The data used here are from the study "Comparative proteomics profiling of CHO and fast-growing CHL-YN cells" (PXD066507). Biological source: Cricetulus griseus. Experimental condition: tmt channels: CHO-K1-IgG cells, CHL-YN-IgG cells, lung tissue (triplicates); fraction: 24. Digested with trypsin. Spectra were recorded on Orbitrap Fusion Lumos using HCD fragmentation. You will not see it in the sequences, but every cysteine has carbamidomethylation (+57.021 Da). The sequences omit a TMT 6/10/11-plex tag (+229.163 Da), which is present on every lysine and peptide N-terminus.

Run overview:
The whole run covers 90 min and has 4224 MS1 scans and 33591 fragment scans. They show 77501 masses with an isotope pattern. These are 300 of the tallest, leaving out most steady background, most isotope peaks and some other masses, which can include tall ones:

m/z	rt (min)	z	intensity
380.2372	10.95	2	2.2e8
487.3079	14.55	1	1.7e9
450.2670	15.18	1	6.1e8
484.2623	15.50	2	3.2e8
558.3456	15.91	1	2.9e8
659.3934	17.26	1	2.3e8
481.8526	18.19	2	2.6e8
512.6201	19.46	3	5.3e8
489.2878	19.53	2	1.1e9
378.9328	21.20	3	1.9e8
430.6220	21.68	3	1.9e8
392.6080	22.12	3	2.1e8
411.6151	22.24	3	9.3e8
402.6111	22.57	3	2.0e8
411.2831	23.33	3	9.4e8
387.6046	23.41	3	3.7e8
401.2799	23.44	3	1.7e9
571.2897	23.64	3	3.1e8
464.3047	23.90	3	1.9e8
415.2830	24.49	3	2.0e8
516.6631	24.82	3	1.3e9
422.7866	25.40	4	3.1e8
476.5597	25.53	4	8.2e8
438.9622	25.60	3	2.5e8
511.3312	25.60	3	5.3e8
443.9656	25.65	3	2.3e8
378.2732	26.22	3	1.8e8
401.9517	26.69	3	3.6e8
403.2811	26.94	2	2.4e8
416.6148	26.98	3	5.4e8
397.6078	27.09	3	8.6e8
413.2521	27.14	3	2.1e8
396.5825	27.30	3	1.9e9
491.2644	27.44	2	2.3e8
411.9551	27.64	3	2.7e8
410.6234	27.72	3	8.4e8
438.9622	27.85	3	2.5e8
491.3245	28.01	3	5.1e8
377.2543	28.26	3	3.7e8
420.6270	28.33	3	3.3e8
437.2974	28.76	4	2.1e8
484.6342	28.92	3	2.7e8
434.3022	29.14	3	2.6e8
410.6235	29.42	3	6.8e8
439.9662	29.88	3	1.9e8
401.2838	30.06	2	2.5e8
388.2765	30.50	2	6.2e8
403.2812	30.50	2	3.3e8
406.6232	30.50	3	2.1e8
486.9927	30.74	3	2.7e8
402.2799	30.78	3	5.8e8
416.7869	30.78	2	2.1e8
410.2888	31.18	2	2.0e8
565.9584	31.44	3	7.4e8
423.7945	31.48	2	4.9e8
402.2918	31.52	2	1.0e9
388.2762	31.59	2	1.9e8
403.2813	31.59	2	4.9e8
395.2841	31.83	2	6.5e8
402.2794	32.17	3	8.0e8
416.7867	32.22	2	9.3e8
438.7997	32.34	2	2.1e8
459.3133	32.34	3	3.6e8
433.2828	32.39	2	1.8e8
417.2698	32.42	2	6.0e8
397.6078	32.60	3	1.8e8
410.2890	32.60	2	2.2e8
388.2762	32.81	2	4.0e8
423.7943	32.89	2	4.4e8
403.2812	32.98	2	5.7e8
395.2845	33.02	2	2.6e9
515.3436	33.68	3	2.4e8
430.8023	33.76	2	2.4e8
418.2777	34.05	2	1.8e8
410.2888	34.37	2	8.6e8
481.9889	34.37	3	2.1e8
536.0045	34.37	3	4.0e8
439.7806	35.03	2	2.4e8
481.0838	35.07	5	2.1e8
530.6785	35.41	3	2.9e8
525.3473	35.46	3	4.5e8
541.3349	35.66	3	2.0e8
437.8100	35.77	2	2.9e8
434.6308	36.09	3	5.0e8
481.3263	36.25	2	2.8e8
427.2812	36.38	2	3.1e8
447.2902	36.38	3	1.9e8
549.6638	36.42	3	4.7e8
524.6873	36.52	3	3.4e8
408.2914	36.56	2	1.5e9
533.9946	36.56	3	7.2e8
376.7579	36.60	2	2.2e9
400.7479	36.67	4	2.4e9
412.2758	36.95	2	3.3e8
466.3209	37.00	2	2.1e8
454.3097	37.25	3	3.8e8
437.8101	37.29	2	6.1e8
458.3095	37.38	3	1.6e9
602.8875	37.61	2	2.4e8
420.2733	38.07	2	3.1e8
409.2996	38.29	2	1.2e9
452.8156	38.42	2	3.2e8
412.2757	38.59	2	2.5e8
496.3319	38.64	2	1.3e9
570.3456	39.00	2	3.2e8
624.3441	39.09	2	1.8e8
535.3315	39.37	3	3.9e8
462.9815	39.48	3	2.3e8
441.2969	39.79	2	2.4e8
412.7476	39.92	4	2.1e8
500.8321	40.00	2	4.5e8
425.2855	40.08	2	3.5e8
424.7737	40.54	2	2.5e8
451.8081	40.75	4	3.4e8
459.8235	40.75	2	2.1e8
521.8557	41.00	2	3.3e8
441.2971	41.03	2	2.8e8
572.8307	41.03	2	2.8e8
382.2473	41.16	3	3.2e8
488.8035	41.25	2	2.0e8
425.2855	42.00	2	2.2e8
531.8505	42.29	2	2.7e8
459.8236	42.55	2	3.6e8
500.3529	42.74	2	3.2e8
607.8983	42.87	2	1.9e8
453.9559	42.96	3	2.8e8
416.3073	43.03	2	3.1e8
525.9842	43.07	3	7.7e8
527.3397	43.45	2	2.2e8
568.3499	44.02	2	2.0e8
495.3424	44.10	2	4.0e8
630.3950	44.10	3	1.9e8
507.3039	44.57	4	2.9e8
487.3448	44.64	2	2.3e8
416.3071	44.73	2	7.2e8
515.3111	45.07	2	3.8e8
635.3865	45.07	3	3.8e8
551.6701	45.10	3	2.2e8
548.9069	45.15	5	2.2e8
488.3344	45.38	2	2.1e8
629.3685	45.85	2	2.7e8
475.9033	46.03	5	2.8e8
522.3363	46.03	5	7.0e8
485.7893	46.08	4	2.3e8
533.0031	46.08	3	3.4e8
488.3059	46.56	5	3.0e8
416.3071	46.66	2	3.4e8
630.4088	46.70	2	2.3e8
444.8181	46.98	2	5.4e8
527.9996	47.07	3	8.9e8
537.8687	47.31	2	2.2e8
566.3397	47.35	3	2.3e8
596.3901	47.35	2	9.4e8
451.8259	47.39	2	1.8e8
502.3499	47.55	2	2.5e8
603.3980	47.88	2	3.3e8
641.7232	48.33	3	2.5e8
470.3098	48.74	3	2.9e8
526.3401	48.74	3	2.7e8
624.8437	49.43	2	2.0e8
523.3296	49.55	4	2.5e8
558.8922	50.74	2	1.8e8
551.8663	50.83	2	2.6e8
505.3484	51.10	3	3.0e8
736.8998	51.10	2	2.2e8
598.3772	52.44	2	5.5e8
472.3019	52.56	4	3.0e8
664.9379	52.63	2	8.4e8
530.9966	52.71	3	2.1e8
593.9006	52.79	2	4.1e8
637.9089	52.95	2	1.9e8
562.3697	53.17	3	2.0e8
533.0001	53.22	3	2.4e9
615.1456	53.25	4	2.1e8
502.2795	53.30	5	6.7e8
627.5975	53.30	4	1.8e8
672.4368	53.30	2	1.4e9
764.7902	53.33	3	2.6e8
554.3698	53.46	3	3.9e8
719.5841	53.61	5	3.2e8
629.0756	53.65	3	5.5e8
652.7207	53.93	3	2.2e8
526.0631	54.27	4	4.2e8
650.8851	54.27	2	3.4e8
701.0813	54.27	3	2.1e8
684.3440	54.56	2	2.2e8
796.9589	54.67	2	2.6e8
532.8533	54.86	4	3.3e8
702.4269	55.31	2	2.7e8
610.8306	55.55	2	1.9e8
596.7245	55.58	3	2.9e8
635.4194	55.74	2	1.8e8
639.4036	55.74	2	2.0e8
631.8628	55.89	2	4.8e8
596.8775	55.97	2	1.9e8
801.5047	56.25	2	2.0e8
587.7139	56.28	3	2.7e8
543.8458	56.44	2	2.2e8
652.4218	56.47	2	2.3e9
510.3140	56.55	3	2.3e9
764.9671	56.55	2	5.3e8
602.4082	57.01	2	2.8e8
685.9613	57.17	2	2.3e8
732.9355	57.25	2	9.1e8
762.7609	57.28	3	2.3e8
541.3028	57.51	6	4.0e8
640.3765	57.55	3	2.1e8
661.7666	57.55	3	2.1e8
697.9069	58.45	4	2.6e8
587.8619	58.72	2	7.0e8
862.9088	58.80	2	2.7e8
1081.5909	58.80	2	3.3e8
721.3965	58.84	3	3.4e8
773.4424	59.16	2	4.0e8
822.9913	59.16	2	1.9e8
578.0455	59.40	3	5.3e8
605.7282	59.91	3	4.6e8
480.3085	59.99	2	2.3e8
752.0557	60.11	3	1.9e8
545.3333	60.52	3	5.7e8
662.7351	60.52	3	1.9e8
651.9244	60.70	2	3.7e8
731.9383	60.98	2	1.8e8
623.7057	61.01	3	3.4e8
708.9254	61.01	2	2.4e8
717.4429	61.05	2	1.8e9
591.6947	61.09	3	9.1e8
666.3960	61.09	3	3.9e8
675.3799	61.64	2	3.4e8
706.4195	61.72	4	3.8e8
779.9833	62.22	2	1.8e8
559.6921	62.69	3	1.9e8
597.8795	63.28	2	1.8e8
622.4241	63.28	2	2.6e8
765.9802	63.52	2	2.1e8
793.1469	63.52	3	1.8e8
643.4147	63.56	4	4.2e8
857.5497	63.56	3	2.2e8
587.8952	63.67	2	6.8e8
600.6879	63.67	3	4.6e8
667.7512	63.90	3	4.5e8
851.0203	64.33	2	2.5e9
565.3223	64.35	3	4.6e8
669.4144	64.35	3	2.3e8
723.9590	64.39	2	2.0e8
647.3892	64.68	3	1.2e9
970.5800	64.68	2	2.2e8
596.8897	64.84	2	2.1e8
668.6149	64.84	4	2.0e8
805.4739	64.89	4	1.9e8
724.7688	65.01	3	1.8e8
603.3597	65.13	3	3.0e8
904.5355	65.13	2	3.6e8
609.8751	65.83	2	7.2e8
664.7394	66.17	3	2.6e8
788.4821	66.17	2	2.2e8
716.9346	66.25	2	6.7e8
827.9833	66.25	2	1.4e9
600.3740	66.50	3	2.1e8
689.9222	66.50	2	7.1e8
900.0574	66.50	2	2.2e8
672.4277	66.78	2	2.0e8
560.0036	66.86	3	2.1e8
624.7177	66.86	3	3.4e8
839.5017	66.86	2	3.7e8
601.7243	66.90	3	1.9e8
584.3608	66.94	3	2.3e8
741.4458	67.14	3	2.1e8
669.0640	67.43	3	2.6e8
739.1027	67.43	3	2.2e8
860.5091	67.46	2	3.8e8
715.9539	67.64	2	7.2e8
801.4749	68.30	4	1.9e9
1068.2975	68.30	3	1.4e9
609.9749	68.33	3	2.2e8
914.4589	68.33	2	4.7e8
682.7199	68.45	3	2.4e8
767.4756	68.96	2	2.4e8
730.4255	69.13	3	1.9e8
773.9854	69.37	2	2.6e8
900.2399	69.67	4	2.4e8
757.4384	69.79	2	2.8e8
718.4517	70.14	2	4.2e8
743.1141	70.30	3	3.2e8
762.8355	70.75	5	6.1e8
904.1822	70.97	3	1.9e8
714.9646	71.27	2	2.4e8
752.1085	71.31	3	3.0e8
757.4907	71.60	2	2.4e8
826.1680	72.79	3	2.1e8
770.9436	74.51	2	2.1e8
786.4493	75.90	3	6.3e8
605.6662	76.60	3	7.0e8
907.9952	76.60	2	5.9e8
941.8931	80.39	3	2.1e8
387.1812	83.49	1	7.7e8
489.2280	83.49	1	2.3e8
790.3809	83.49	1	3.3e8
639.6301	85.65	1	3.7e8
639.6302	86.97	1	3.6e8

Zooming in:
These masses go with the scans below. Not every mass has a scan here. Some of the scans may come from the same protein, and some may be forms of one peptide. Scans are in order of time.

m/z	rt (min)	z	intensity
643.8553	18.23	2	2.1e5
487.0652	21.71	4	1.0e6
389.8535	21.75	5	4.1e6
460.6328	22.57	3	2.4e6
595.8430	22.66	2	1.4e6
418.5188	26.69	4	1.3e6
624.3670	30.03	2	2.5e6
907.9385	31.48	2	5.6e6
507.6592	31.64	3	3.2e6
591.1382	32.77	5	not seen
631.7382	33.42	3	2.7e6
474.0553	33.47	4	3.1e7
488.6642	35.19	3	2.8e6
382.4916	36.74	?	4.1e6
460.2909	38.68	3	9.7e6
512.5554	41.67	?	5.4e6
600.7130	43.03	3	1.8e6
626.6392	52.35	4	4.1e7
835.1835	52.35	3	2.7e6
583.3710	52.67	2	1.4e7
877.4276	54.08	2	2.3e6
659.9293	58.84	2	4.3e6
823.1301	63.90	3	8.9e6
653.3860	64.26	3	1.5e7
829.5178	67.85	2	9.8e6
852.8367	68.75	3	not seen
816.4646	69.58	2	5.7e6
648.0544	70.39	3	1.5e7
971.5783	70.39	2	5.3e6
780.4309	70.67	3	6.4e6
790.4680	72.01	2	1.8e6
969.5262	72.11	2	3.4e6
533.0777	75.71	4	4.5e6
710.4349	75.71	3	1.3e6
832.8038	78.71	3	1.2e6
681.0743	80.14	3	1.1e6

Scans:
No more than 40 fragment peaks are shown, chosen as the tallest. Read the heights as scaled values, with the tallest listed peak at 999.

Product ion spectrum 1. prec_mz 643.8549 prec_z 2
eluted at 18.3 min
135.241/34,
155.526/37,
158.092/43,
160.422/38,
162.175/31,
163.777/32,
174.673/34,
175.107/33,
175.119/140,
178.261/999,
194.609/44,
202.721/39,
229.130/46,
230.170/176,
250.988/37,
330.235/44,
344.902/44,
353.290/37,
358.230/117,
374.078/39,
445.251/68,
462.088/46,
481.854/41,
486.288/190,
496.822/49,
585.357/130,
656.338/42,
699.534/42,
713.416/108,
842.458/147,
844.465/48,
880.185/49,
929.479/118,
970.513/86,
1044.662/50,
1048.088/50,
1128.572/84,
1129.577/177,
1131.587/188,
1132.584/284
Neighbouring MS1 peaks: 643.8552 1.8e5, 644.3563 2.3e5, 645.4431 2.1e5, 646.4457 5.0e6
Matches:
- QQVQEQAAR - 0.99
Ions assigned: 486.288 [b2], 230.170 [intact tag], 842.458 [b5], 175.119 [y1], 585.357 [b3], 929.479 [y8], 358.230 [b1], 713.416 [b4], 970.513 [b6], 445.251 [y4], 229.130 [y2-NH3], 330.235 [a1], 158.092 [y1-NH3]

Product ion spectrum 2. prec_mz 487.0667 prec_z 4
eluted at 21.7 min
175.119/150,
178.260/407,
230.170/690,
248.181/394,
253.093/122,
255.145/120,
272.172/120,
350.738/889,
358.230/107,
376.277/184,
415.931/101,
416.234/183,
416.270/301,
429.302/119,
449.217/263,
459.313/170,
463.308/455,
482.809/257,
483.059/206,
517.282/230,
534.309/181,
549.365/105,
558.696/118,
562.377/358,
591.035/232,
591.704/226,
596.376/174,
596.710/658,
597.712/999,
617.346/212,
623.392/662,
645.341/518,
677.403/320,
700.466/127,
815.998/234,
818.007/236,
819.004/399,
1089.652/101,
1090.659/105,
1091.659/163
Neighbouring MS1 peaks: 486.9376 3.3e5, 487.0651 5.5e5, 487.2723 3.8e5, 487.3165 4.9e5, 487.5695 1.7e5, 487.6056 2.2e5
Matches:
- KKEGDAKPR - 0.85
Ions assigned: 350.738 [y4^2+], 230.170 [intact tag], 623.392 [b5^2+], 482.809 [precursor-NH3^4+], 483.059 [precursor-NH3^4+ iso1], 175.119 [y1], 700.466 [y4], 255.145 [y2-NH3], 272.172 [y2], 558.696 [b7^3+], 415.931 [b5^3+]
Probable second peptide in the scan: GETQHDVSK/3 at m/z 486.94, with 376.277 [y1], 416.234 [b2], 463.308 [y2], 517.282 [b3], 562.377 [y3], 645.341 [b4], 677.403 [y4]

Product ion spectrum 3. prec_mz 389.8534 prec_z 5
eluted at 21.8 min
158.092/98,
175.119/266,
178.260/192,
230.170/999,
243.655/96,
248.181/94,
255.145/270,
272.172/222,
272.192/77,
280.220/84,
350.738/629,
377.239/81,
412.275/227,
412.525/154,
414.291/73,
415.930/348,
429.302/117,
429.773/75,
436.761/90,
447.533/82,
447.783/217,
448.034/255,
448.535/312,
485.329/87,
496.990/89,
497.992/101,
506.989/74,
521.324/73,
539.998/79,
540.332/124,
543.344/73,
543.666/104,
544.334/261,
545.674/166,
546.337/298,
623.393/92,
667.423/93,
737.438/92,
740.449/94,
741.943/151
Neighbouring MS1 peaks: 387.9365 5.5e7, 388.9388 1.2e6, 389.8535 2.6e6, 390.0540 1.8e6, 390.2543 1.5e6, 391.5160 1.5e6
Same neutral mass as scan 2, in a different charge state and at about the same time. Shared peaks include scan 2's b5^2+, b5^3+, y1, y2 and y4^2+.
Matches:
- KKEGDAKPR - 0.95
Ions assigned: 230.170 [intact tag], 350.738 [y4^2+], 415.930 [b5^3+], 255.145 [y2-NH3], 175.119 [y1], 272.172 [y2], 158.092 [y1-NH3], 623.393 [b5^2+], 436.761 [y6^2+]

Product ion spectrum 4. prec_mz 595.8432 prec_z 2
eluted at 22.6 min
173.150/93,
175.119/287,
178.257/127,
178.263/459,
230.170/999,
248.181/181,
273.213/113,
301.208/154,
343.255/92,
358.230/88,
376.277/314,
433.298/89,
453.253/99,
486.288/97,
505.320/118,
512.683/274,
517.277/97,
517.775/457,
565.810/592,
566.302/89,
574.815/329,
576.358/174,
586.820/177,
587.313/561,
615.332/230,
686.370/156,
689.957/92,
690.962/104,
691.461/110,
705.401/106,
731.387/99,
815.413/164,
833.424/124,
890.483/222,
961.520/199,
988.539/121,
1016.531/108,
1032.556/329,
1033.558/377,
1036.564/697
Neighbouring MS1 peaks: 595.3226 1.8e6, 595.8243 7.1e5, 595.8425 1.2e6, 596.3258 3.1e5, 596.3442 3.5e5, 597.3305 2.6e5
Matches:
- AGQEAEK - 0.99
Ions assigned: 230.170 [intact tag], 376.277 [y1], 615.332 [b4], 890.483 [y6], 576.358 [y3], 815.413 [b6], 686.370 [b5], 301.208 [b1], 505.320 [y2], 273.213 [a1], 705.401 [y4], 486.288 [b3], 358.230 [b2]

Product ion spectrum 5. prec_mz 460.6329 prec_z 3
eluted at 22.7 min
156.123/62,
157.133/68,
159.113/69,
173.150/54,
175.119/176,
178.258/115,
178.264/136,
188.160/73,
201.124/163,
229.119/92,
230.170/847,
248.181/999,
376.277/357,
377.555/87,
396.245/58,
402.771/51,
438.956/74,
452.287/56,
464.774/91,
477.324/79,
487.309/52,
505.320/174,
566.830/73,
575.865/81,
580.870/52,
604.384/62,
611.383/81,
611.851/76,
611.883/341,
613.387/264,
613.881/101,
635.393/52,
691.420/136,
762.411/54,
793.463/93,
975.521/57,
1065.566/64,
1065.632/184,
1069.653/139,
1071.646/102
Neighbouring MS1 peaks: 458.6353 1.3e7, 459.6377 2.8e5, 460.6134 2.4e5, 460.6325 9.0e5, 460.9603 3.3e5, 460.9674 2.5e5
Matches:
- KGTSATK - 0.90
Ions assigned: 230.170 [intact tag], 376.277 [y1], 793.463 [y6], 477.324 [y2], 452.287 [b5^2+], 635.393 [y4]

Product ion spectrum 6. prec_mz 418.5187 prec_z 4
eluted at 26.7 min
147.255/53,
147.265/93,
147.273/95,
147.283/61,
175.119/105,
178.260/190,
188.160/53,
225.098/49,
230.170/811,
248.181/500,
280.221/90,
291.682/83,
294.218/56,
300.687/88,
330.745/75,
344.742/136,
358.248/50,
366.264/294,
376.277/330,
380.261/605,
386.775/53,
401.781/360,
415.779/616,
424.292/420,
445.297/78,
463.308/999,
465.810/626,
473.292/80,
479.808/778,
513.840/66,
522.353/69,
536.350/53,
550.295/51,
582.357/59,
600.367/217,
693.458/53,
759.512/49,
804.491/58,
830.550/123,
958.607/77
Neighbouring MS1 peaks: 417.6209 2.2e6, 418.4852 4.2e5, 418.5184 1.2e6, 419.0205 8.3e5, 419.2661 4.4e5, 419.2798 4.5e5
Matches:
- KTAAQLHSK - 0.99
Ions assigned: 463.308 [y2], 230.170 [intact tag], 479.808 [b5^2+], 415.779 [b4^2+], 380.261 [b3^2+], 376.277 [y1], 600.367 [y3], 344.742 [b2^2+], 830.550 [b4], 300.687 [y3^2+], 291.682 [y3-H2O^2+], 445.297 [y2-H2O], 958.607 [b5], 582.357 [y3-H2O], 294.218 [b1^2+], 536.350 [b6^2+], 225.098 [int. HS], 759.512 [b3]

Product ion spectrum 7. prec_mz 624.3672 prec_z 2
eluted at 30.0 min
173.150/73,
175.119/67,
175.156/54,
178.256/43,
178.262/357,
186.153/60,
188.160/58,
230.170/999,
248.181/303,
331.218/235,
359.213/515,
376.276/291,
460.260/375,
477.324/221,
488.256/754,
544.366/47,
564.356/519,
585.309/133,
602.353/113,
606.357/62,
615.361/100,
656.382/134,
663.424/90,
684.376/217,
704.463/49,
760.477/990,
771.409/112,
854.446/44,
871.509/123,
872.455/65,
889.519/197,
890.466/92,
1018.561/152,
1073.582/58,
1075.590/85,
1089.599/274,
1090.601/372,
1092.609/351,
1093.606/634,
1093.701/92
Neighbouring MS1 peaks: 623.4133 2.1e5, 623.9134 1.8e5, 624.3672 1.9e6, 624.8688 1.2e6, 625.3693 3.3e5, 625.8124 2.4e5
Matches:
- EEPVSTK - 0.99
Ions assigned: 230.170 [intact tag], 760.477 [y5], 488.256 [b2], 564.356 [y3], 359.213 [b1], 460.260 [a2], 376.276 [y1], 331.218 [a1], 477.324 [y2], 684.376 [b4], 889.519 [y6], 656.382 [a4], 585.309 [b3], 871.509 [y6-H2O], 771.409 [b5], 615.361 [precursor-H2O^2+], 663.424 [y4], 872.455 [b6], 854.446 [b6-H2O]

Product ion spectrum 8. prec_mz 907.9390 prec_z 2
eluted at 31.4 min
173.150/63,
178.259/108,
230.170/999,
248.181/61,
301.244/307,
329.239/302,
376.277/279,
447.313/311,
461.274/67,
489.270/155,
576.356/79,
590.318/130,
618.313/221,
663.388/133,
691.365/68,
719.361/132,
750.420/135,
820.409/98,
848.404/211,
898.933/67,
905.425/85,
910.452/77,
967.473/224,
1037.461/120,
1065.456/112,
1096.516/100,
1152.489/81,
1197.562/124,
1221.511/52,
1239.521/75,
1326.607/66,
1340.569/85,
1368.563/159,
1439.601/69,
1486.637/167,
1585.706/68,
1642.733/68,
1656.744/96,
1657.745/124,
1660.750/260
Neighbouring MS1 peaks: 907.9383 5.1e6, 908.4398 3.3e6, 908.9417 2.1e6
Matches:
- VCETEGCSSEAK - 0.99
Ions assigned: 230.170 [intact tag], 447.313 [y2], 301.244 [a1], 329.239 [b1], 376.277 [y1], 967.473 [y7], 618.313 [b3], 848.404 [b5], 1486.637 [y11], 1368.563 [b10], 489.270 [b2], 750.420 [y5], 663.388 [y4], 719.361 [b4], 590.318 [a3], 1197.562 [y9], 1037.461 [a7], 1065.456 [b7], 1096.516 [y8], 820.409 [a5], 905.425 [b6], 1340.569 [a10], 1152.489 [b8], 576.356 [y3], 910.452 [y6], 1239.521 [b9], 1439.601 [b11], 691.365 [a4], 461.274 [a2], 898.933 [precursor-H2O^2+], 1326.607 [y10], 1221.511 [b9-H2O]

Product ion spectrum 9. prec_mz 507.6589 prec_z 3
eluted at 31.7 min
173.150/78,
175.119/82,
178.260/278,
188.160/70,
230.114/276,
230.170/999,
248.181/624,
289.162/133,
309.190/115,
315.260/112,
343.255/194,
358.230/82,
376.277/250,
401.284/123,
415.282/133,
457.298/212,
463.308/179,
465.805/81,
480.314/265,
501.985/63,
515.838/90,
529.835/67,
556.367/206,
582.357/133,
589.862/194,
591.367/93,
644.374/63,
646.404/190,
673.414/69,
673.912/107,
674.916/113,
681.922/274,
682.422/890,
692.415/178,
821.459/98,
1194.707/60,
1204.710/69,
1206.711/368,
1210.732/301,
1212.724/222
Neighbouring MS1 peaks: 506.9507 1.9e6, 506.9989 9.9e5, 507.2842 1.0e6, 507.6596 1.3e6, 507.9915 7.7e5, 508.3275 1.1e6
Matches:
- LKETQSK - 0.99
Ions assigned: 230.170 [intact tag], 376.277 [y1], 343.255 [b1], 589.862 [y6^2+], 463.308 [y2], 692.415 [y4], 415.282 [b3^2+], 315.260 [a1], 821.459 [y5], 591.367 [y3], 465.805 [b4^2+], 529.835 [b5^2+], 501.985 [precursor-NH3^3+]

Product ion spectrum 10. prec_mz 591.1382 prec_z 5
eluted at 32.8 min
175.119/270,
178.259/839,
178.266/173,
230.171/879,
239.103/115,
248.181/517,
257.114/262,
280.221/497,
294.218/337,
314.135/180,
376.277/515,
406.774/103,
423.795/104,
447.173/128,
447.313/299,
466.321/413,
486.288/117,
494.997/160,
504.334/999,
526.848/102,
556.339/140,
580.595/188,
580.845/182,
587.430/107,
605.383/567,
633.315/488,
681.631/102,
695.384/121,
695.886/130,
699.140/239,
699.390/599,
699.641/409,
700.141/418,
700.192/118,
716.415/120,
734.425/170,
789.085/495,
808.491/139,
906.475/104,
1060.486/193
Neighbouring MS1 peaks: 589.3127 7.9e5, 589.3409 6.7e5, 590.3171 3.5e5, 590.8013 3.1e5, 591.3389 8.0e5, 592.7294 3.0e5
Matches:
- KPQLNNKPQRPSQN(deam)GCQIR - 0.70
Ions assigned: 230.171 [intact tag], 789.085 [y18^3+], 633.315 [y5], 294.218 [b1^2+], 175.119 [y1], 1060.486 [y9], 587.430 [b1], 406.774 [b3^2+]

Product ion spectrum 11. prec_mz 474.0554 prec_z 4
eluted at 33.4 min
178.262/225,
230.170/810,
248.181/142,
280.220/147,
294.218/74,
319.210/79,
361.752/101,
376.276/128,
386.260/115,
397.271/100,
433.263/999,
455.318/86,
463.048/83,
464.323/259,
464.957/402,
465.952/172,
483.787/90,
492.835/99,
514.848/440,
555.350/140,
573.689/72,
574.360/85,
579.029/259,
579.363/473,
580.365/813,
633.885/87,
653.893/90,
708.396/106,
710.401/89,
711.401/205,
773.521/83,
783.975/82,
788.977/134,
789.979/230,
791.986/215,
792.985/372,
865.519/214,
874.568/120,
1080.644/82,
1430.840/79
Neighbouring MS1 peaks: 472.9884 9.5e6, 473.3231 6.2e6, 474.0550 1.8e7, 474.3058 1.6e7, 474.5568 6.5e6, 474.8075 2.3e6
Matches:
- KYDTPKPK - 0.99
Ions assigned: 433.263 [b3^2+], 230.170 [intact tag], 514.848 [y5^2+], 464.323 [y4^2+], 865.519 [b3], 376.276 [y1], 483.787 [b4^2+], 653.893 [y7^2+], 455.318 [y2-H2O], 294.218 [b1^2+]

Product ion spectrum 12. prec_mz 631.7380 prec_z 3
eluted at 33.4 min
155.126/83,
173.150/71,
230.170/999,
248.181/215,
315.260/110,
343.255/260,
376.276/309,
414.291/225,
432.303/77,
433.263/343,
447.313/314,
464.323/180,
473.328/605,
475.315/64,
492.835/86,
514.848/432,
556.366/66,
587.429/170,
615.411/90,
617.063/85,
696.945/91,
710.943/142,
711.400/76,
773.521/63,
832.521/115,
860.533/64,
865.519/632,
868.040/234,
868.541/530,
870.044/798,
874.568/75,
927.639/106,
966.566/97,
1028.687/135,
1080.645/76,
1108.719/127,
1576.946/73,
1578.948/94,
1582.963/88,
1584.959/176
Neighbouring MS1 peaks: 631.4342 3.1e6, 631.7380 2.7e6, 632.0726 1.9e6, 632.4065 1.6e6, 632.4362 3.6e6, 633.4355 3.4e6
Same neutral mass as scan 11, in a different charge state and at about the same time. The peaks in common include scan 11's b3, b3^2+, y1, y4^2+ and y5^2+.
Matches:
- KYDTPKPK - 0.99
Ions assigned: 230.170 [intact tag], 865.519 [b3], 473.328 [y2], 514.848 [y5^2+], 433.263 [b3^2+], 376.276 [y1], 464.323 [y4^2+], 587.429 [b1], 710.943 [b6^2+], 1028.687 [y5], 927.639 [y4], 966.566 [b4], 556.366 [int. TPK]

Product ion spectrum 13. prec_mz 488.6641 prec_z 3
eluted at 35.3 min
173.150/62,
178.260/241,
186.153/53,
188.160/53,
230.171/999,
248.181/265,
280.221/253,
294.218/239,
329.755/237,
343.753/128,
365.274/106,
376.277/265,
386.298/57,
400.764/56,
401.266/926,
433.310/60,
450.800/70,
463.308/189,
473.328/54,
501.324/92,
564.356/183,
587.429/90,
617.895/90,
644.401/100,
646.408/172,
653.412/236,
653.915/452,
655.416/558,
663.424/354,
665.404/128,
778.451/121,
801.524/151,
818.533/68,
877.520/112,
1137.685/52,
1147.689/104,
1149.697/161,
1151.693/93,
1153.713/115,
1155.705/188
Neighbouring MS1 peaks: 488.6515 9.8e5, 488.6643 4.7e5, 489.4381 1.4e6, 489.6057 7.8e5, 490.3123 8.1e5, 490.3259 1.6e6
Matches:
- KVISTTK - 0.75
- KLLSSTK - 0.10
Ions assigned for the leading candidate: 230.171 [intact tag], 376.277 [y1], 294.218 [b1^2+], 665.404 [y4], 343.753 [b2^2+], 587.429 [b1]
Probable second peptide in the scan: KVDVTSK/3 at m/z 488.65, with 463.308 [y2], 564.356 [y3], 663.424 [y4], 778.451 [y5], 801.524 [b3], 877.520 [y6]

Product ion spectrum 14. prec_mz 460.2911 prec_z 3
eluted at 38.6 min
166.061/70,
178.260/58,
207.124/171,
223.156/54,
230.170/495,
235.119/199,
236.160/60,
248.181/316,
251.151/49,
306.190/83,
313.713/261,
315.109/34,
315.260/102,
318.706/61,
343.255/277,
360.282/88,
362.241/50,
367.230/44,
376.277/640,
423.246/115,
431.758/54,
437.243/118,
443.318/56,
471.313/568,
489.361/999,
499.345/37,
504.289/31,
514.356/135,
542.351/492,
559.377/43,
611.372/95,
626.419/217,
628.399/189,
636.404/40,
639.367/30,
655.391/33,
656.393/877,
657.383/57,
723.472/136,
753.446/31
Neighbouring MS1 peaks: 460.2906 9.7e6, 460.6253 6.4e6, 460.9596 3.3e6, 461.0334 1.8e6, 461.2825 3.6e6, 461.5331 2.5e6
Matches:
- LQANPHLK - 0.99
Ions assigned: 489.361 [y2], 656.393 [b4], 376.277 [y1], 471.313 [b2], 230.170 [intact tag], 542.351 [b3], 343.255 [b1], 313.713 [y3^2+], 626.419 [y3], 235.119 [int. PH], 628.399 [a4], 207.124 [int. PH-CO], 723.472 [y4], 514.356 [a3], 437.243 [b6-NH3^2+], 315.260 [a1], 443.318 [a2], 223.156 [int. HL-CO], 362.241 [y4^2+], 251.151 [int. HL], 753.446 [b5], 639.367 [b4-NH3]

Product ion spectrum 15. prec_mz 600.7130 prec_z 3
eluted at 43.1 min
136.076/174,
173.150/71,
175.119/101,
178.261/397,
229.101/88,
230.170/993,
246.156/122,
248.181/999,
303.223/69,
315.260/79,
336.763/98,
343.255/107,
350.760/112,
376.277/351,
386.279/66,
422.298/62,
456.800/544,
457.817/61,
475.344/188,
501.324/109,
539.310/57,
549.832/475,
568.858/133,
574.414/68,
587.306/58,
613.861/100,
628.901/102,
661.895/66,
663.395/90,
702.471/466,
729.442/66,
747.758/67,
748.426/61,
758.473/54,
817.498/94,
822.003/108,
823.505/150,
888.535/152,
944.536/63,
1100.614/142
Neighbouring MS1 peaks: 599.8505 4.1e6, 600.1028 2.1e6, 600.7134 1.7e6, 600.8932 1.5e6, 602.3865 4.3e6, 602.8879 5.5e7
Matches:
- IKPDAN(deam)GAVVK - 0.99
Ions assigned: 230.170 [intact tag], 456.800 [b4^2+], 549.832 [b6^2+], 702.471 [y5], 376.277 [y1], 475.344 [y2], 888.535 [y7], 1100.614 [y9], 350.760 [b2^2+], 343.255 [b1], 613.861 [b8^2+], 817.498 [y6], 663.395 [b9^2+], 315.260 [a1], 574.414 [y3], 729.442 [y10^2+]

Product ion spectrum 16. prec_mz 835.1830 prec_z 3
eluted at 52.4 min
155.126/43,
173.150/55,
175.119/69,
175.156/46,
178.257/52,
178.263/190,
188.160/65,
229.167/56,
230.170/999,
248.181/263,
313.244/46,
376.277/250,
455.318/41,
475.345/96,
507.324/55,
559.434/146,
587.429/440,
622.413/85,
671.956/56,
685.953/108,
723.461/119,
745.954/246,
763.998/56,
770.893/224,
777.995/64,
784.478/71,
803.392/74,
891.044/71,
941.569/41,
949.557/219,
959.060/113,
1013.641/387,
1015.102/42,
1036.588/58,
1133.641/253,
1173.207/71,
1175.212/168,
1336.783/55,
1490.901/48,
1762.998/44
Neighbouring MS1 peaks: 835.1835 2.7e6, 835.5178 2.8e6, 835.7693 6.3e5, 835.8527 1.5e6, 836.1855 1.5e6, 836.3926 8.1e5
Matches:
- KPTLDKPSPETFVK - 0.99
Ions assigned: 230.170 [intact tag], 587.429 [b1], 1013.641 [b5], 1133.641 [y8], 376.277 [y1], 745.954 [y9^2+], 949.557 [y6], 559.434 [a1], 723.461 [y4], 959.060 [y13^2+], 685.953 [b6^2+], 475.345 [y2], 622.413 [y3], 784.478 [int. PTLDK], 891.044 [b10^2+], 777.995 [b8^2+], 1036.588 [y7], 507.324 [b5^2+], 1490.901 [y9], 1015.102 [b12^2+], 455.318 [int. KP], 941.569 [b11^2+]

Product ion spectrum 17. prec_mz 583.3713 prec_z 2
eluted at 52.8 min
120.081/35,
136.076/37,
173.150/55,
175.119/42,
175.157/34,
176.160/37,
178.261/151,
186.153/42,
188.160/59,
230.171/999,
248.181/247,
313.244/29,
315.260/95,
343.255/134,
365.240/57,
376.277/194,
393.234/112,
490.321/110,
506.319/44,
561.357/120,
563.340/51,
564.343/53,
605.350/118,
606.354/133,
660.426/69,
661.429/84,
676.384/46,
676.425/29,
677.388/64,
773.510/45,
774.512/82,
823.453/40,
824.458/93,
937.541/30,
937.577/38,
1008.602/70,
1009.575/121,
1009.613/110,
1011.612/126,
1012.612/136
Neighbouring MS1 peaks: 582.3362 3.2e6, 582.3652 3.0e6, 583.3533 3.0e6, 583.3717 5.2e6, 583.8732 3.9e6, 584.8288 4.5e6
Matches: unassigned

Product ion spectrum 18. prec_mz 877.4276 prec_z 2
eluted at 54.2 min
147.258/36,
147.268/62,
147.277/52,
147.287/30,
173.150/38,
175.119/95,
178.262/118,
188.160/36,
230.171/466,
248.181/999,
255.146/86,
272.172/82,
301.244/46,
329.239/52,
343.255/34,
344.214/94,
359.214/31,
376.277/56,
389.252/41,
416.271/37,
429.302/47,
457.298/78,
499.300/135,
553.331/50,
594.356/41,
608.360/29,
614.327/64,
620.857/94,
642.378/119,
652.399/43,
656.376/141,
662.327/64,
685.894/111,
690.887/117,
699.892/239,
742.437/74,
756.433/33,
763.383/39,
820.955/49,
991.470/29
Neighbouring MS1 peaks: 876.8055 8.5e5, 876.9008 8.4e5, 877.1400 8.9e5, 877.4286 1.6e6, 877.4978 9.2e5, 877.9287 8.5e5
Matches:
- EAAFDETEQDLTR - 0.90
Ions assigned: 230.171 [intact tag], 175.119 [y1], 614.327 [y5-H2O], 389.252 [y3], 763.383 [b5], 359.214 [b1], 991.470 [y8]

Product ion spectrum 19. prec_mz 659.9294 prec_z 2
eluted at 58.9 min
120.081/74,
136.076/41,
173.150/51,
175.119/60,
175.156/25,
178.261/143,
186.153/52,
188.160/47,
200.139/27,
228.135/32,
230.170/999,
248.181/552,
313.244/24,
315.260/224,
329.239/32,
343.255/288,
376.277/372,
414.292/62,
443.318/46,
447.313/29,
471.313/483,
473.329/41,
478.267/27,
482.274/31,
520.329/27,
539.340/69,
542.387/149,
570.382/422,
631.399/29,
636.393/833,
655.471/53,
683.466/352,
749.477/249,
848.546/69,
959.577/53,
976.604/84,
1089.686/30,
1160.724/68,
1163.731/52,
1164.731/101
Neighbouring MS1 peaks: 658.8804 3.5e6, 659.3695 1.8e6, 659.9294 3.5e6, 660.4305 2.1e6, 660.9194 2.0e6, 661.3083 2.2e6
Matches:
- IQVLPYK - 0.99
Ions assigned: 230.170 [intact tag], 636.393 [y3], 471.313 [b2], 570.382 [b3], 376.277 [y1], 683.466 [b4], 343.255 [b1], 749.477 [y4], 315.260 [a1], 542.387 [a3], 976.604 [y6], 848.546 [y5], 539.340 [y2], 655.471 [a4], 959.577 [y6-NH3], 443.318 [a2], 136.076 [Y immonium], 228.135 [int. QV], 200.139 [int. QV-CO]

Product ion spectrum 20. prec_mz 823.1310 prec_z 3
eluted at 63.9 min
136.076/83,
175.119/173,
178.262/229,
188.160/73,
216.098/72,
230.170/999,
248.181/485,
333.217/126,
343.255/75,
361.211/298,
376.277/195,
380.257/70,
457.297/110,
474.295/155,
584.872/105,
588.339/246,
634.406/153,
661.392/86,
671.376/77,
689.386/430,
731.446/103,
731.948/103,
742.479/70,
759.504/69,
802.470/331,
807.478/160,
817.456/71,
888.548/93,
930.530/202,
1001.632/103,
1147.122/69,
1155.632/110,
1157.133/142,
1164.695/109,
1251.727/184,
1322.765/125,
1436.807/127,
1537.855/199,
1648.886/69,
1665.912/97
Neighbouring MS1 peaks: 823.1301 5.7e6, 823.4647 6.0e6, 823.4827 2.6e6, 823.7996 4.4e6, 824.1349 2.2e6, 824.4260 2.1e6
Matches:
- MLNTLQTNASYLEQVKR - 0.99
Ions assigned: 230.170 [intact tag], 689.386 [b4], 802.470 [b5], 361.211 [b1], 588.339 [b3], 930.530 [b6], 1537.855 [y11], 1251.727 [y8], 175.119 [y1], 474.295 [b2], 1436.807 [y10], 333.217 [a1], 1322.765 [y9], 1164.695 [y7], 1001.632 [y6], 1665.912 [y12], 888.548 [y5], 661.392 [a4], 136.076 [Y immonium], 671.376 [b4-H2O], 216.098 [int. NT], 817.456 [precursor-NH3^3+], 380.257 [y4^2+], 742.479 [y4-NH3], 759.504 [y4], 1648.886 [y12-NH3]

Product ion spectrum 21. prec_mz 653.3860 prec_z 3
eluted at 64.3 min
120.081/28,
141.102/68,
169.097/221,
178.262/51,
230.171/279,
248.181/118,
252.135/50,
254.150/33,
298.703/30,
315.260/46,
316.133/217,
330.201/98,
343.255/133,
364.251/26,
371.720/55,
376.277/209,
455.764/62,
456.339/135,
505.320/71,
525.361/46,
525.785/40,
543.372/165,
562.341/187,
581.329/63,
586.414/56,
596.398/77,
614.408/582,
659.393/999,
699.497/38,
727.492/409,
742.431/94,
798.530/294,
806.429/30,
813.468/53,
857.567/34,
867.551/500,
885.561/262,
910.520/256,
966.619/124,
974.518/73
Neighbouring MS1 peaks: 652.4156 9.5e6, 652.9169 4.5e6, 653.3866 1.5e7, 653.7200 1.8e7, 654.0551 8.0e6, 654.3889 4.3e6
Matches:
- LISALASVPAM(ox)PGEK - 0.99
Ions assigned: 659.393 [y4], 614.408 [b4], 867.551 [b7-H2O], 727.492 [b5], 798.530 [b6], 230.171 [intact tag], 885.561 [b7], 910.520 [y7-CH4SO], 169.097 [int. PA], 316.133 [int. PAM(ox)], 376.277 [y1], 562.341 [y3], 543.372 [b3], 456.339 [b2], 343.255 [b1], 966.619 [b8-H2O], 330.201 [y4^2+], 742.431 [y5-CH4SO], 596.398 [b4-H2O], 974.518 [y7], 505.320 [y2], 141.102 [int. PA-CO], 586.414 [a4], 813.468 [y6-CH4SO], 525.361 [b3-H2O], 315.260 [a1], 699.497 [a5], 857.567 [a7], 806.429 [y5]

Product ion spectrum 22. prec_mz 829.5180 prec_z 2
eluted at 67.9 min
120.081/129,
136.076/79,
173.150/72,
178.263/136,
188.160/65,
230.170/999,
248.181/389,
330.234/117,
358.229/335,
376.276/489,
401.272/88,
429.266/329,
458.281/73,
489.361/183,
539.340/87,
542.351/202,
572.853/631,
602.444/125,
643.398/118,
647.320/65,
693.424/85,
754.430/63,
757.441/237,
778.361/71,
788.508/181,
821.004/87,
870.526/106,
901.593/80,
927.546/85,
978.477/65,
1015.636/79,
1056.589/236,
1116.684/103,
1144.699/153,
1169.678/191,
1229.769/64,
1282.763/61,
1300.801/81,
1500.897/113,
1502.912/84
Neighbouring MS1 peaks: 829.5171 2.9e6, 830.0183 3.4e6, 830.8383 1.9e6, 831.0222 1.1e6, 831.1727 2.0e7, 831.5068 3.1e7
Matches:
- QALTNLGEILK - 0.99
Ions assigned: 230.170 [intact tag], 376.276 [y1], 358.229 [b1], 429.266 [b2], 757.441 [b5], 1056.589 [b8], 542.351 [b3], 1169.678 [b9], 489.361 [y2], 788.508 [y5], 602.444 [y3], 643.398 [b4], 330.234 [a1], 870.526 [b6], 1116.684 [y8], 401.272 [a2], 821.004 [precursor-NH3^2+], 927.546 [b7], 1300.801 [y10], 901.593 [y6], 1015.636 [y7], 1229.769 [y9], 1282.763 [b10]

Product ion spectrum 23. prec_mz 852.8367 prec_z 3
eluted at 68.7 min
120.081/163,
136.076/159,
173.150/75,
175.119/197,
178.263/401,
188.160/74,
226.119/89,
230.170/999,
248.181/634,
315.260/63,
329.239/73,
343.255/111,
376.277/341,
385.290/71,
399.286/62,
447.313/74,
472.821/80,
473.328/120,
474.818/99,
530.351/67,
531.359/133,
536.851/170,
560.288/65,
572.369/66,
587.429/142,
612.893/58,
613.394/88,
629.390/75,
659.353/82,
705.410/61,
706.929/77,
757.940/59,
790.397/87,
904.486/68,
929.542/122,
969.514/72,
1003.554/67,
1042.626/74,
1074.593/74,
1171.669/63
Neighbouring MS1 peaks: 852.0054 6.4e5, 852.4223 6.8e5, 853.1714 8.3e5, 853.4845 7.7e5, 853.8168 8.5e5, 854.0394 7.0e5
Matches:
- KPIFQANQELAQLELISR - 0.99
Ions assigned: 230.170 [intact tag], 175.119 [y1], 536.851 [b5^2+], 120.081 [F immonium], 587.429 [b1], 929.542 [y8], 472.821 [b4^2+], 629.390 [b7^2+], 1042.626 [y9], 572.369 [b6^2+], 1171.669 [y10], 399.286 [b3^2+], 757.940 [b9^2+]

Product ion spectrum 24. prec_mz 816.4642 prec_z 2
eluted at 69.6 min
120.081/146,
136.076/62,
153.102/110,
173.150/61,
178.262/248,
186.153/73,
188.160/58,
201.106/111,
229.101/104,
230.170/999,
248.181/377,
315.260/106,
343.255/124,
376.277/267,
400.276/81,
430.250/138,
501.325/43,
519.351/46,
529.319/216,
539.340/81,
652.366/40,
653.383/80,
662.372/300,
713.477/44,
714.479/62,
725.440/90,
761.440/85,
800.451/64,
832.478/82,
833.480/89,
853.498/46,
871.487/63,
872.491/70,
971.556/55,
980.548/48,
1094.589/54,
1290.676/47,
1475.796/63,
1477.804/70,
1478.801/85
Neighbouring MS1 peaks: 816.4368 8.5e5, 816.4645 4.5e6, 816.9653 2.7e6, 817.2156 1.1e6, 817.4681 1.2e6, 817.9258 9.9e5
Matches:
- LGFDVAFNYK - 0.99
Ions assigned: 230.170 [intact tag], 662.372 [b4], 376.277 [y1], 120.081 [F immonium], 343.255 [b1], 315.260 [a1], 761.440 [b5], 832.478 [b6], 400.276 [b2], 539.340 [y2], 653.383 [y3], 872.491 [y5 iso1], 800.451 [y4], 871.487 [y5], 136.076 [Y immonium], 519.351 [a3]

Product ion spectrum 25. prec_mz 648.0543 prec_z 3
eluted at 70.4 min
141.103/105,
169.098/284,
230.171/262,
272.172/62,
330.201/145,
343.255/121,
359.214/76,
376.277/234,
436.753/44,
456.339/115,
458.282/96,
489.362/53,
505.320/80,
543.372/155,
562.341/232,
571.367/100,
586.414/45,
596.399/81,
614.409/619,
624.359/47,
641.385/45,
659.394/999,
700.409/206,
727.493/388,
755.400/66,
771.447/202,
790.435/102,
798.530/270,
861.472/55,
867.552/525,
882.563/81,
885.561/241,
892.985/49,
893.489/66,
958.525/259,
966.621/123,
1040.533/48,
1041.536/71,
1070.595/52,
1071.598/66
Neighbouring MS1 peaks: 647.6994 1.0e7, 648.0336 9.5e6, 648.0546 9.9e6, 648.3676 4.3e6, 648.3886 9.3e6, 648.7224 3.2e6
Compared with scan 21, this peptide measures about 16.00 Da lighter. The peaks in common include that scan's b5, b6, b7, y1, y2, y3, y4 and y4^2+. Moved by the same mass: that scan's y5 to 790.435, y7 to 958.525.
Matches:
- LISALASVPAMPGEK - 0.99
Ions assigned: 659.394 [y4], 614.409 [b4], 867.552 [b7-H2O], 727.493 [b5], 169.098 [int. PA], 798.530 [b6], 230.171 [intact tag], 958.525 [y7], 885.561 [b7], 376.277 [y1], 562.341 [y3], 543.372 [b3], 330.201 [y4^2+], 966.621 [b8-H2O], 343.255 [b1], 456.339 [b2], 141.103 [int. PA-CO], 790.435 [y5], 596.399 [b4-H2O], 505.320 [y2], 861.472 [y6], 641.385 [y4-H2O], 586.414 [a4]
Probable second peptide in the scan: EVLEALGEVMVNRPR/3 at m/z 647.70, with 272.172 [y2], 458.282 [b2], 571.367 [b3], 700.409 [b4], 771.447 [b5], 1070.595 [b8]

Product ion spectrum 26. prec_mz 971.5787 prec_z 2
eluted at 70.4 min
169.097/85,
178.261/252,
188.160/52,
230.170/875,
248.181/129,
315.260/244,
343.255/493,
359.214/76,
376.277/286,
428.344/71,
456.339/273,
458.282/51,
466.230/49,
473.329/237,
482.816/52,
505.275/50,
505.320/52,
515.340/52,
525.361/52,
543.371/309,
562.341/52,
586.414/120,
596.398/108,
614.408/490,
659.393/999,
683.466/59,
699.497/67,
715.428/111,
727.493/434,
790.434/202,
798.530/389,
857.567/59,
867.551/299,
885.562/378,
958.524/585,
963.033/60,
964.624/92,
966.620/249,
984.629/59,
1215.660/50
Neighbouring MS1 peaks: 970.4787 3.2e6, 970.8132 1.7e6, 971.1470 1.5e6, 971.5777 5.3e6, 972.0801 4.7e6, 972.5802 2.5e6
The same neutral mass as scan 25, at another charge and at about the same time. The peaks in common include scan 25's b6, b7, y1, y2, y3, y4, y5 and y7.
Matches:
- LISALASVPAMPGEK - 0.99
Ions assigned: 659.393 [y4], 230.170 [intact tag], 958.524 [y7], 343.255 [b1], 614.408 [b4], 727.493 [b5], 798.530 [b6], 885.562 [b7], 543.371 [b3], 867.551 [b7-H2O], 376.277 [y1], 456.339 [b2], 966.620 [b8-H2O], 315.260 [a1], 790.434 [y5], 586.414 [a4], 596.398 [b4-H2O], 169.097 [int. PA], 428.344 [a2], 699.497 [a5], 857.567 [a7], 984.629 [b8], 505.320 [y2], 562.341 [y3], 525.361 [b3-H2O], 1215.660 [y10]

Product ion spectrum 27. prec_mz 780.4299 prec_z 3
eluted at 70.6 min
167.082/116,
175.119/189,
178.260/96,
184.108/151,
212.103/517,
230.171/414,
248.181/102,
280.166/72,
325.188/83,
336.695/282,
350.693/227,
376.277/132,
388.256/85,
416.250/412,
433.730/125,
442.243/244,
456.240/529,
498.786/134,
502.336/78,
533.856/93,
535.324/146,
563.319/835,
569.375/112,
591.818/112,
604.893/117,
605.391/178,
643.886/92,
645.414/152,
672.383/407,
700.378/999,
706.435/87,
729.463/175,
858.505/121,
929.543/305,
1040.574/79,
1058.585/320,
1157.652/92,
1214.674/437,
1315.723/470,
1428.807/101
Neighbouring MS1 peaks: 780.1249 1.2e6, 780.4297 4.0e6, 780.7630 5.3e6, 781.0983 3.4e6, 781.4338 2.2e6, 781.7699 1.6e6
Matches:
- WFHPNITGVEAENLLLTR - 0.99
Ions assigned: 700.378 [b3], 563.319 [b2], 456.240 [b5^2+], 212.103 [int. PN], 1315.723 [y12], 1214.674 [y11], 230.171 [intact tag], 416.250 [b1], 672.383 [a3], 1058.585 [y9], 929.543 [y8], 350.693 [b3^2+], 175.119 [y1], 729.463 [y6], 184.108 [int. PN-CO], 535.324 [a2], 858.505 [y7], 591.818 [b8^2+], 1428.807 [y13], 1157.652 [y10], 388.256 [a1], 325.188 [int. PNI], 1040.574 [y9-H2O], 502.336 [y4]

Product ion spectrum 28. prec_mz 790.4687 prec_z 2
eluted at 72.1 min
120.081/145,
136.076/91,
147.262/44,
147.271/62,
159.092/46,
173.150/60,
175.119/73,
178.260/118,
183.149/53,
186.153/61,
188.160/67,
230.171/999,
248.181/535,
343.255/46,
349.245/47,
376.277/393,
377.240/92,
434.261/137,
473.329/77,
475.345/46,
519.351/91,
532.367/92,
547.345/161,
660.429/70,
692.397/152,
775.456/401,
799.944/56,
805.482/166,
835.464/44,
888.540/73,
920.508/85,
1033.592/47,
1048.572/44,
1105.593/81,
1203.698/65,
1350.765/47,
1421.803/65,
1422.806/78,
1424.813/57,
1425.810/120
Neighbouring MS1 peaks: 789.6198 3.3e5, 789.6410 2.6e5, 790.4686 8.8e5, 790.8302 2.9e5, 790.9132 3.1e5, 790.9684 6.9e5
Matches:
- FGLLDICGVK - 0.99
Ions assigned: 230.171 [intact tag], 775.456 [b5], 376.277 [y1], 805.482 [y5], 547.345 [b3], 692.397 [y4], 120.081 [F immonium], 434.261 [b2], 377.240 [b1], 532.367 [y3], 519.351 [a3], 920.508 [y6], 1105.593 [b8], 888.540 [b6], 660.429 [b4], 1203.698 [y9], 1033.592 [y7], 349.245 [a1], 475.345 [y2], 1048.572 [b7]

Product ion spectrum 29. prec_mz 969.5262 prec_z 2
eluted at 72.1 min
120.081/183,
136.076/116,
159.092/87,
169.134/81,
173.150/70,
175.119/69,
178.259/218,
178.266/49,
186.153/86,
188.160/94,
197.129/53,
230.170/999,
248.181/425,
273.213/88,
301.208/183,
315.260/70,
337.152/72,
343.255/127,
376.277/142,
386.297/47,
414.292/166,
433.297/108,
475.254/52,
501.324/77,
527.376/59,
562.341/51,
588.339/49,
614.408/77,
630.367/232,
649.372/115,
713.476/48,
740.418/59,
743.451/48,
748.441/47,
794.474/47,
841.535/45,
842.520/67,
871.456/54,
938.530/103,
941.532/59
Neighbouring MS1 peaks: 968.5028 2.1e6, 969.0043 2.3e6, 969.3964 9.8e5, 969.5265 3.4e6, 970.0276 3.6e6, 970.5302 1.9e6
Matches:
- ALTDLM(ox)NWVSEGK - 0.99
Ions assigned: 230.170 [intact tag], 630.367 [b4], 301.208 [b1], 414.292 [b2], 376.277 [y1], 649.372 [y4], 433.297 [y2], 273.213 [a1], 159.092 [W immonium], 562.341 [y3], 743.451 [b5], 748.441 [y5], 386.297 [a2]

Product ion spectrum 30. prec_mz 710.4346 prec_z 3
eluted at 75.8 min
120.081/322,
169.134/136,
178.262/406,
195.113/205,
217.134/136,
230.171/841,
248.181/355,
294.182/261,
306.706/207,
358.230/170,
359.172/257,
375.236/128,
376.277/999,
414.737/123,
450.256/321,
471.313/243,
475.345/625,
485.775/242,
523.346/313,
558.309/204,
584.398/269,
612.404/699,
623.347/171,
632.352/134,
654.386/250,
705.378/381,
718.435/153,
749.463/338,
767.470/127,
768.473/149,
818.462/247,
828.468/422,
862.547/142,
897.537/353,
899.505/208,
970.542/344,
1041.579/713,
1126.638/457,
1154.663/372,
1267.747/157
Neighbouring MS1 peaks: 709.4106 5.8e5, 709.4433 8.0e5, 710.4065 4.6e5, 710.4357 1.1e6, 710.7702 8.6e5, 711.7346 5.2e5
Matches:
- QILEDAAALIIHHVK - 0.99
Ions assigned: 376.277 [y1], 230.171 [intact tag], 1041.579 [b8], 612.404 [y3], 475.345 [y2], 828.468 [b5], 1154.663 [b9], 970.542 [b7], 749.463 [y4], 584.398 [b3], 471.313 [b2], 899.505 [b6], 306.706 [y3^2+], 358.230 [b1], 1267.747 [b10], 862.547 [y5], 375.236 [y4^2+]

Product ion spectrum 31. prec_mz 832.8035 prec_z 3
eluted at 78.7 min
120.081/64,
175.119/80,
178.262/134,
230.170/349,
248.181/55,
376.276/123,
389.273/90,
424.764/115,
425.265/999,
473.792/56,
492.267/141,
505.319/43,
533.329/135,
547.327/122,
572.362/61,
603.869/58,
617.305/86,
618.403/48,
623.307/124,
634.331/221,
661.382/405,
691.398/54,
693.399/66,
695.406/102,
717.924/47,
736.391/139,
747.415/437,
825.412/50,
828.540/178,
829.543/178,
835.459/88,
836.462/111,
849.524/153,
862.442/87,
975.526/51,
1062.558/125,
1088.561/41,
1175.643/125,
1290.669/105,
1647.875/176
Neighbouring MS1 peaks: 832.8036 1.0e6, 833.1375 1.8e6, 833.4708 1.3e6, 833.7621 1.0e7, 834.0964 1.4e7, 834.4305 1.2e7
Matches:
- KFDPFLDLSLDIPSQFR - 0.99
Ions assigned: 425.265 [b3^2+], 747.415 [y6], 661.382 [b7^2+], 230.170 [intact tag], 634.331 [y5], 1647.875 [y14], 849.524 [b3], 1175.643 [y10], 1062.558 [y9], 547.327 [b5^2+], 1290.669 [y11], 862.442 [y7], 617.305 [y5-NH3], 175.119 [y1], 120.081 [F immonium], 603.869 [b6^2+], 473.792 [b4^2+], 975.526 [y8], 717.924 [b8^2+]

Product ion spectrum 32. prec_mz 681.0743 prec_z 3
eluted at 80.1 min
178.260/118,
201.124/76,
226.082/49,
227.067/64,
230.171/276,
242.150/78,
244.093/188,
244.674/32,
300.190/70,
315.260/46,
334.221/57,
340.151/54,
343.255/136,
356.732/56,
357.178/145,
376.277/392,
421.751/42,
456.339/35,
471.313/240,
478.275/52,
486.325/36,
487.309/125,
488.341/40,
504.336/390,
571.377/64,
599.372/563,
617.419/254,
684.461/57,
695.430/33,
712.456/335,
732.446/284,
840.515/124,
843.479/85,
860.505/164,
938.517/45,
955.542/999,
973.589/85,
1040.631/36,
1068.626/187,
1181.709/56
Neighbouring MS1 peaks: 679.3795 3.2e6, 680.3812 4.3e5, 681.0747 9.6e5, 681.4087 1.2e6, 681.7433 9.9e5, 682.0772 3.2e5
Matches:
- IQQLQDILQDLQK - 0.99
Ions assigned: 955.542 [b6], 599.372 [b3], 376.277 [y1], 504.336 [y2], 712.456 [b4], 732.446 [y4], 230.171 [intact tag], 617.419 [y3], 471.313 [b2], 244.093 [int. QD], 1068.626 [b7], 860.505 [y5], 357.178 [int. LQD], 343.255 [b1], 487.309 [y2-NH3], 840.515 [b5], 973.589 [y6], 843.479 [y5-NH3], 242.150 [int. QL], 571.377 [a3], 684.461 [a4], 1181.709 [b8], 315.260 [a1], 938.517 [b6-NH3], 421.751 [y5-H2O^2+], 486.325 [y2-H2O], 1040.631 [a7], 695.430 [b4-NH3]

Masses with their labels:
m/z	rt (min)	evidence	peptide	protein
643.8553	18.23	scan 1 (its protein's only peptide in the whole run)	QQVQEQAAR	Evc (rests on one peptide)
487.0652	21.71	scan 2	KKEGDAKPR	Mesd
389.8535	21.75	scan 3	KKEGDAKPR	Mesd
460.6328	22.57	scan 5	KGTSATK	Rai14
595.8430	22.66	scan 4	AGQEAEK	Cyclin dependent kinase 13 (A0A8C2MQN1)
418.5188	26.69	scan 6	KTAAQLHSK	Cyclin dependent kinase 13 (A0A8C2MQN1)
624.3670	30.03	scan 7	EEPVSTK	Cyclin dependent kinase 13 (A0A8C2MQN1)
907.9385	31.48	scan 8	VCETEGCSSEAK	Metap1
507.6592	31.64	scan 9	LKETQSK	Rai14
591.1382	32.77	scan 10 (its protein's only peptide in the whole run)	KPQLNNKPQRPSQN(deam)GCQIR (uncertain)	Sin3a, if the peptide is right (rests on one peptide)
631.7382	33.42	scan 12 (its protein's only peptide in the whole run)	KYDTPKPK	Ssr2 (rests on one peptide)
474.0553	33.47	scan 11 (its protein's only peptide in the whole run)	KYDTPKPK	Ssr2 (rests on one peptide)
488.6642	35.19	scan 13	KVISTTK (uncertain)	Rida, if the peptide is right
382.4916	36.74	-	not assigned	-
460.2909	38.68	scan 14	LQANPHLK	N-acyl-aliphatic-L-amino acid amidohydrolase (A0A9J7FXR7)
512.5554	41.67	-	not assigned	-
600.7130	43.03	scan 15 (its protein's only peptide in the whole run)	IKPDAN(deam)GAVVK	RNA helicase (G3IG24) (rests on one peptide)
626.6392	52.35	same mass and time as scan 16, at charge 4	KPTLDKPSPETFVK	Hsd17b12
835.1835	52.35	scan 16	KPTLDKPSPETFVK	Hsd17b12
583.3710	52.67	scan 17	not assigned	-
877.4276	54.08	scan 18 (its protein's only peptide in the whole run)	EAAFDETEQDLTR	Antiviral innate immune response receptor RIG-I (A0A061IKY7) (rests on one peptide)
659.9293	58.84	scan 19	IQVLPYK	Xpnpep1
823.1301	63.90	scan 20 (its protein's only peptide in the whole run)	MLNTLQTNASYLEQVKR	FPGS (rests on one peptide)
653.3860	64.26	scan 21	LISALASVPAM(ox)PGEK	N-acyl-aliphatic-L-amino acid amidohydrolase (A0A9J7FXR7)
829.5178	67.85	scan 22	QALTNLGEILK	Rida
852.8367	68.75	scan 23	KPIFQANQELAQLELISR	Cyclin dependent kinase 13 (A0A8C2MQN1)
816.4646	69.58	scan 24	LGFDVAFNYK	Prostaglandin reductase 1 (A0A061ILI0)
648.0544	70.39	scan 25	LISALASVPAMPGEK	N-acyl-aliphatic-L-amino acid amidohydrolase (A0A9J7FXR7)
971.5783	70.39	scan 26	LISALASVPAMPGEK	N-acyl-aliphatic-L-amino acid amidohydrolase (A0A9J7FXR7)
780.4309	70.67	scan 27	WFHPNITGVEAENLLLTR	Ptpn11
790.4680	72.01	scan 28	FGLLDICGVK	Prostaglandin reductase 1 (A0A061ILI0)
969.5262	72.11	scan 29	ALTDLM(ox)NWVSEGK	Prostaglandin reductase 1 (A0A061ILI0)
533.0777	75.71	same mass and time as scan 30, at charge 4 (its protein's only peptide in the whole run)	QILEDAAALIIHHVK	Sin3a (rests on one peptide)
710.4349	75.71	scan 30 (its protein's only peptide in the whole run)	QILEDAAALIIHHVK	Sin3a (rests on one peptide)
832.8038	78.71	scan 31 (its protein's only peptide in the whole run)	KFDPFLDLSLDIPSQFR	Usp3 (rests on one peptide)
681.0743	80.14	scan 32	IQQLQDILQDLQK	Rai14

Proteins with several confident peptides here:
- Scans 4, 6, 7 and 23: 4 peptides of Cyclin dependent kinase 13 (A0A8C2MQN1). These scans cover residues 111-117, 569-575, 663-671 and 905-922 of its 1505 residues.
- Scans 5, 9 and 32: 3 peptides of Ankycorbin isoform X1 (Rai14, A0A9J7J9M1). These scans cover residues 42-48, 430-442 and 484-490 of its 978 residues.
- Scans 14, 21, 25 and 26: 2 peptides of N-acyl-aliphatic-L-amino acid amidohydrolase (LOC100765707, A0A9J7FXR7). These scans cover residues 242-249 and 399-413 of its 413 residues.
- Scans 24, 28 and 29: 3 peptides of Prostaglandin reductase 1 (H671_2g5770, A0A061ILI0). These scans cover residues 188-197, 242-251 and 416-428 of its 462 residues.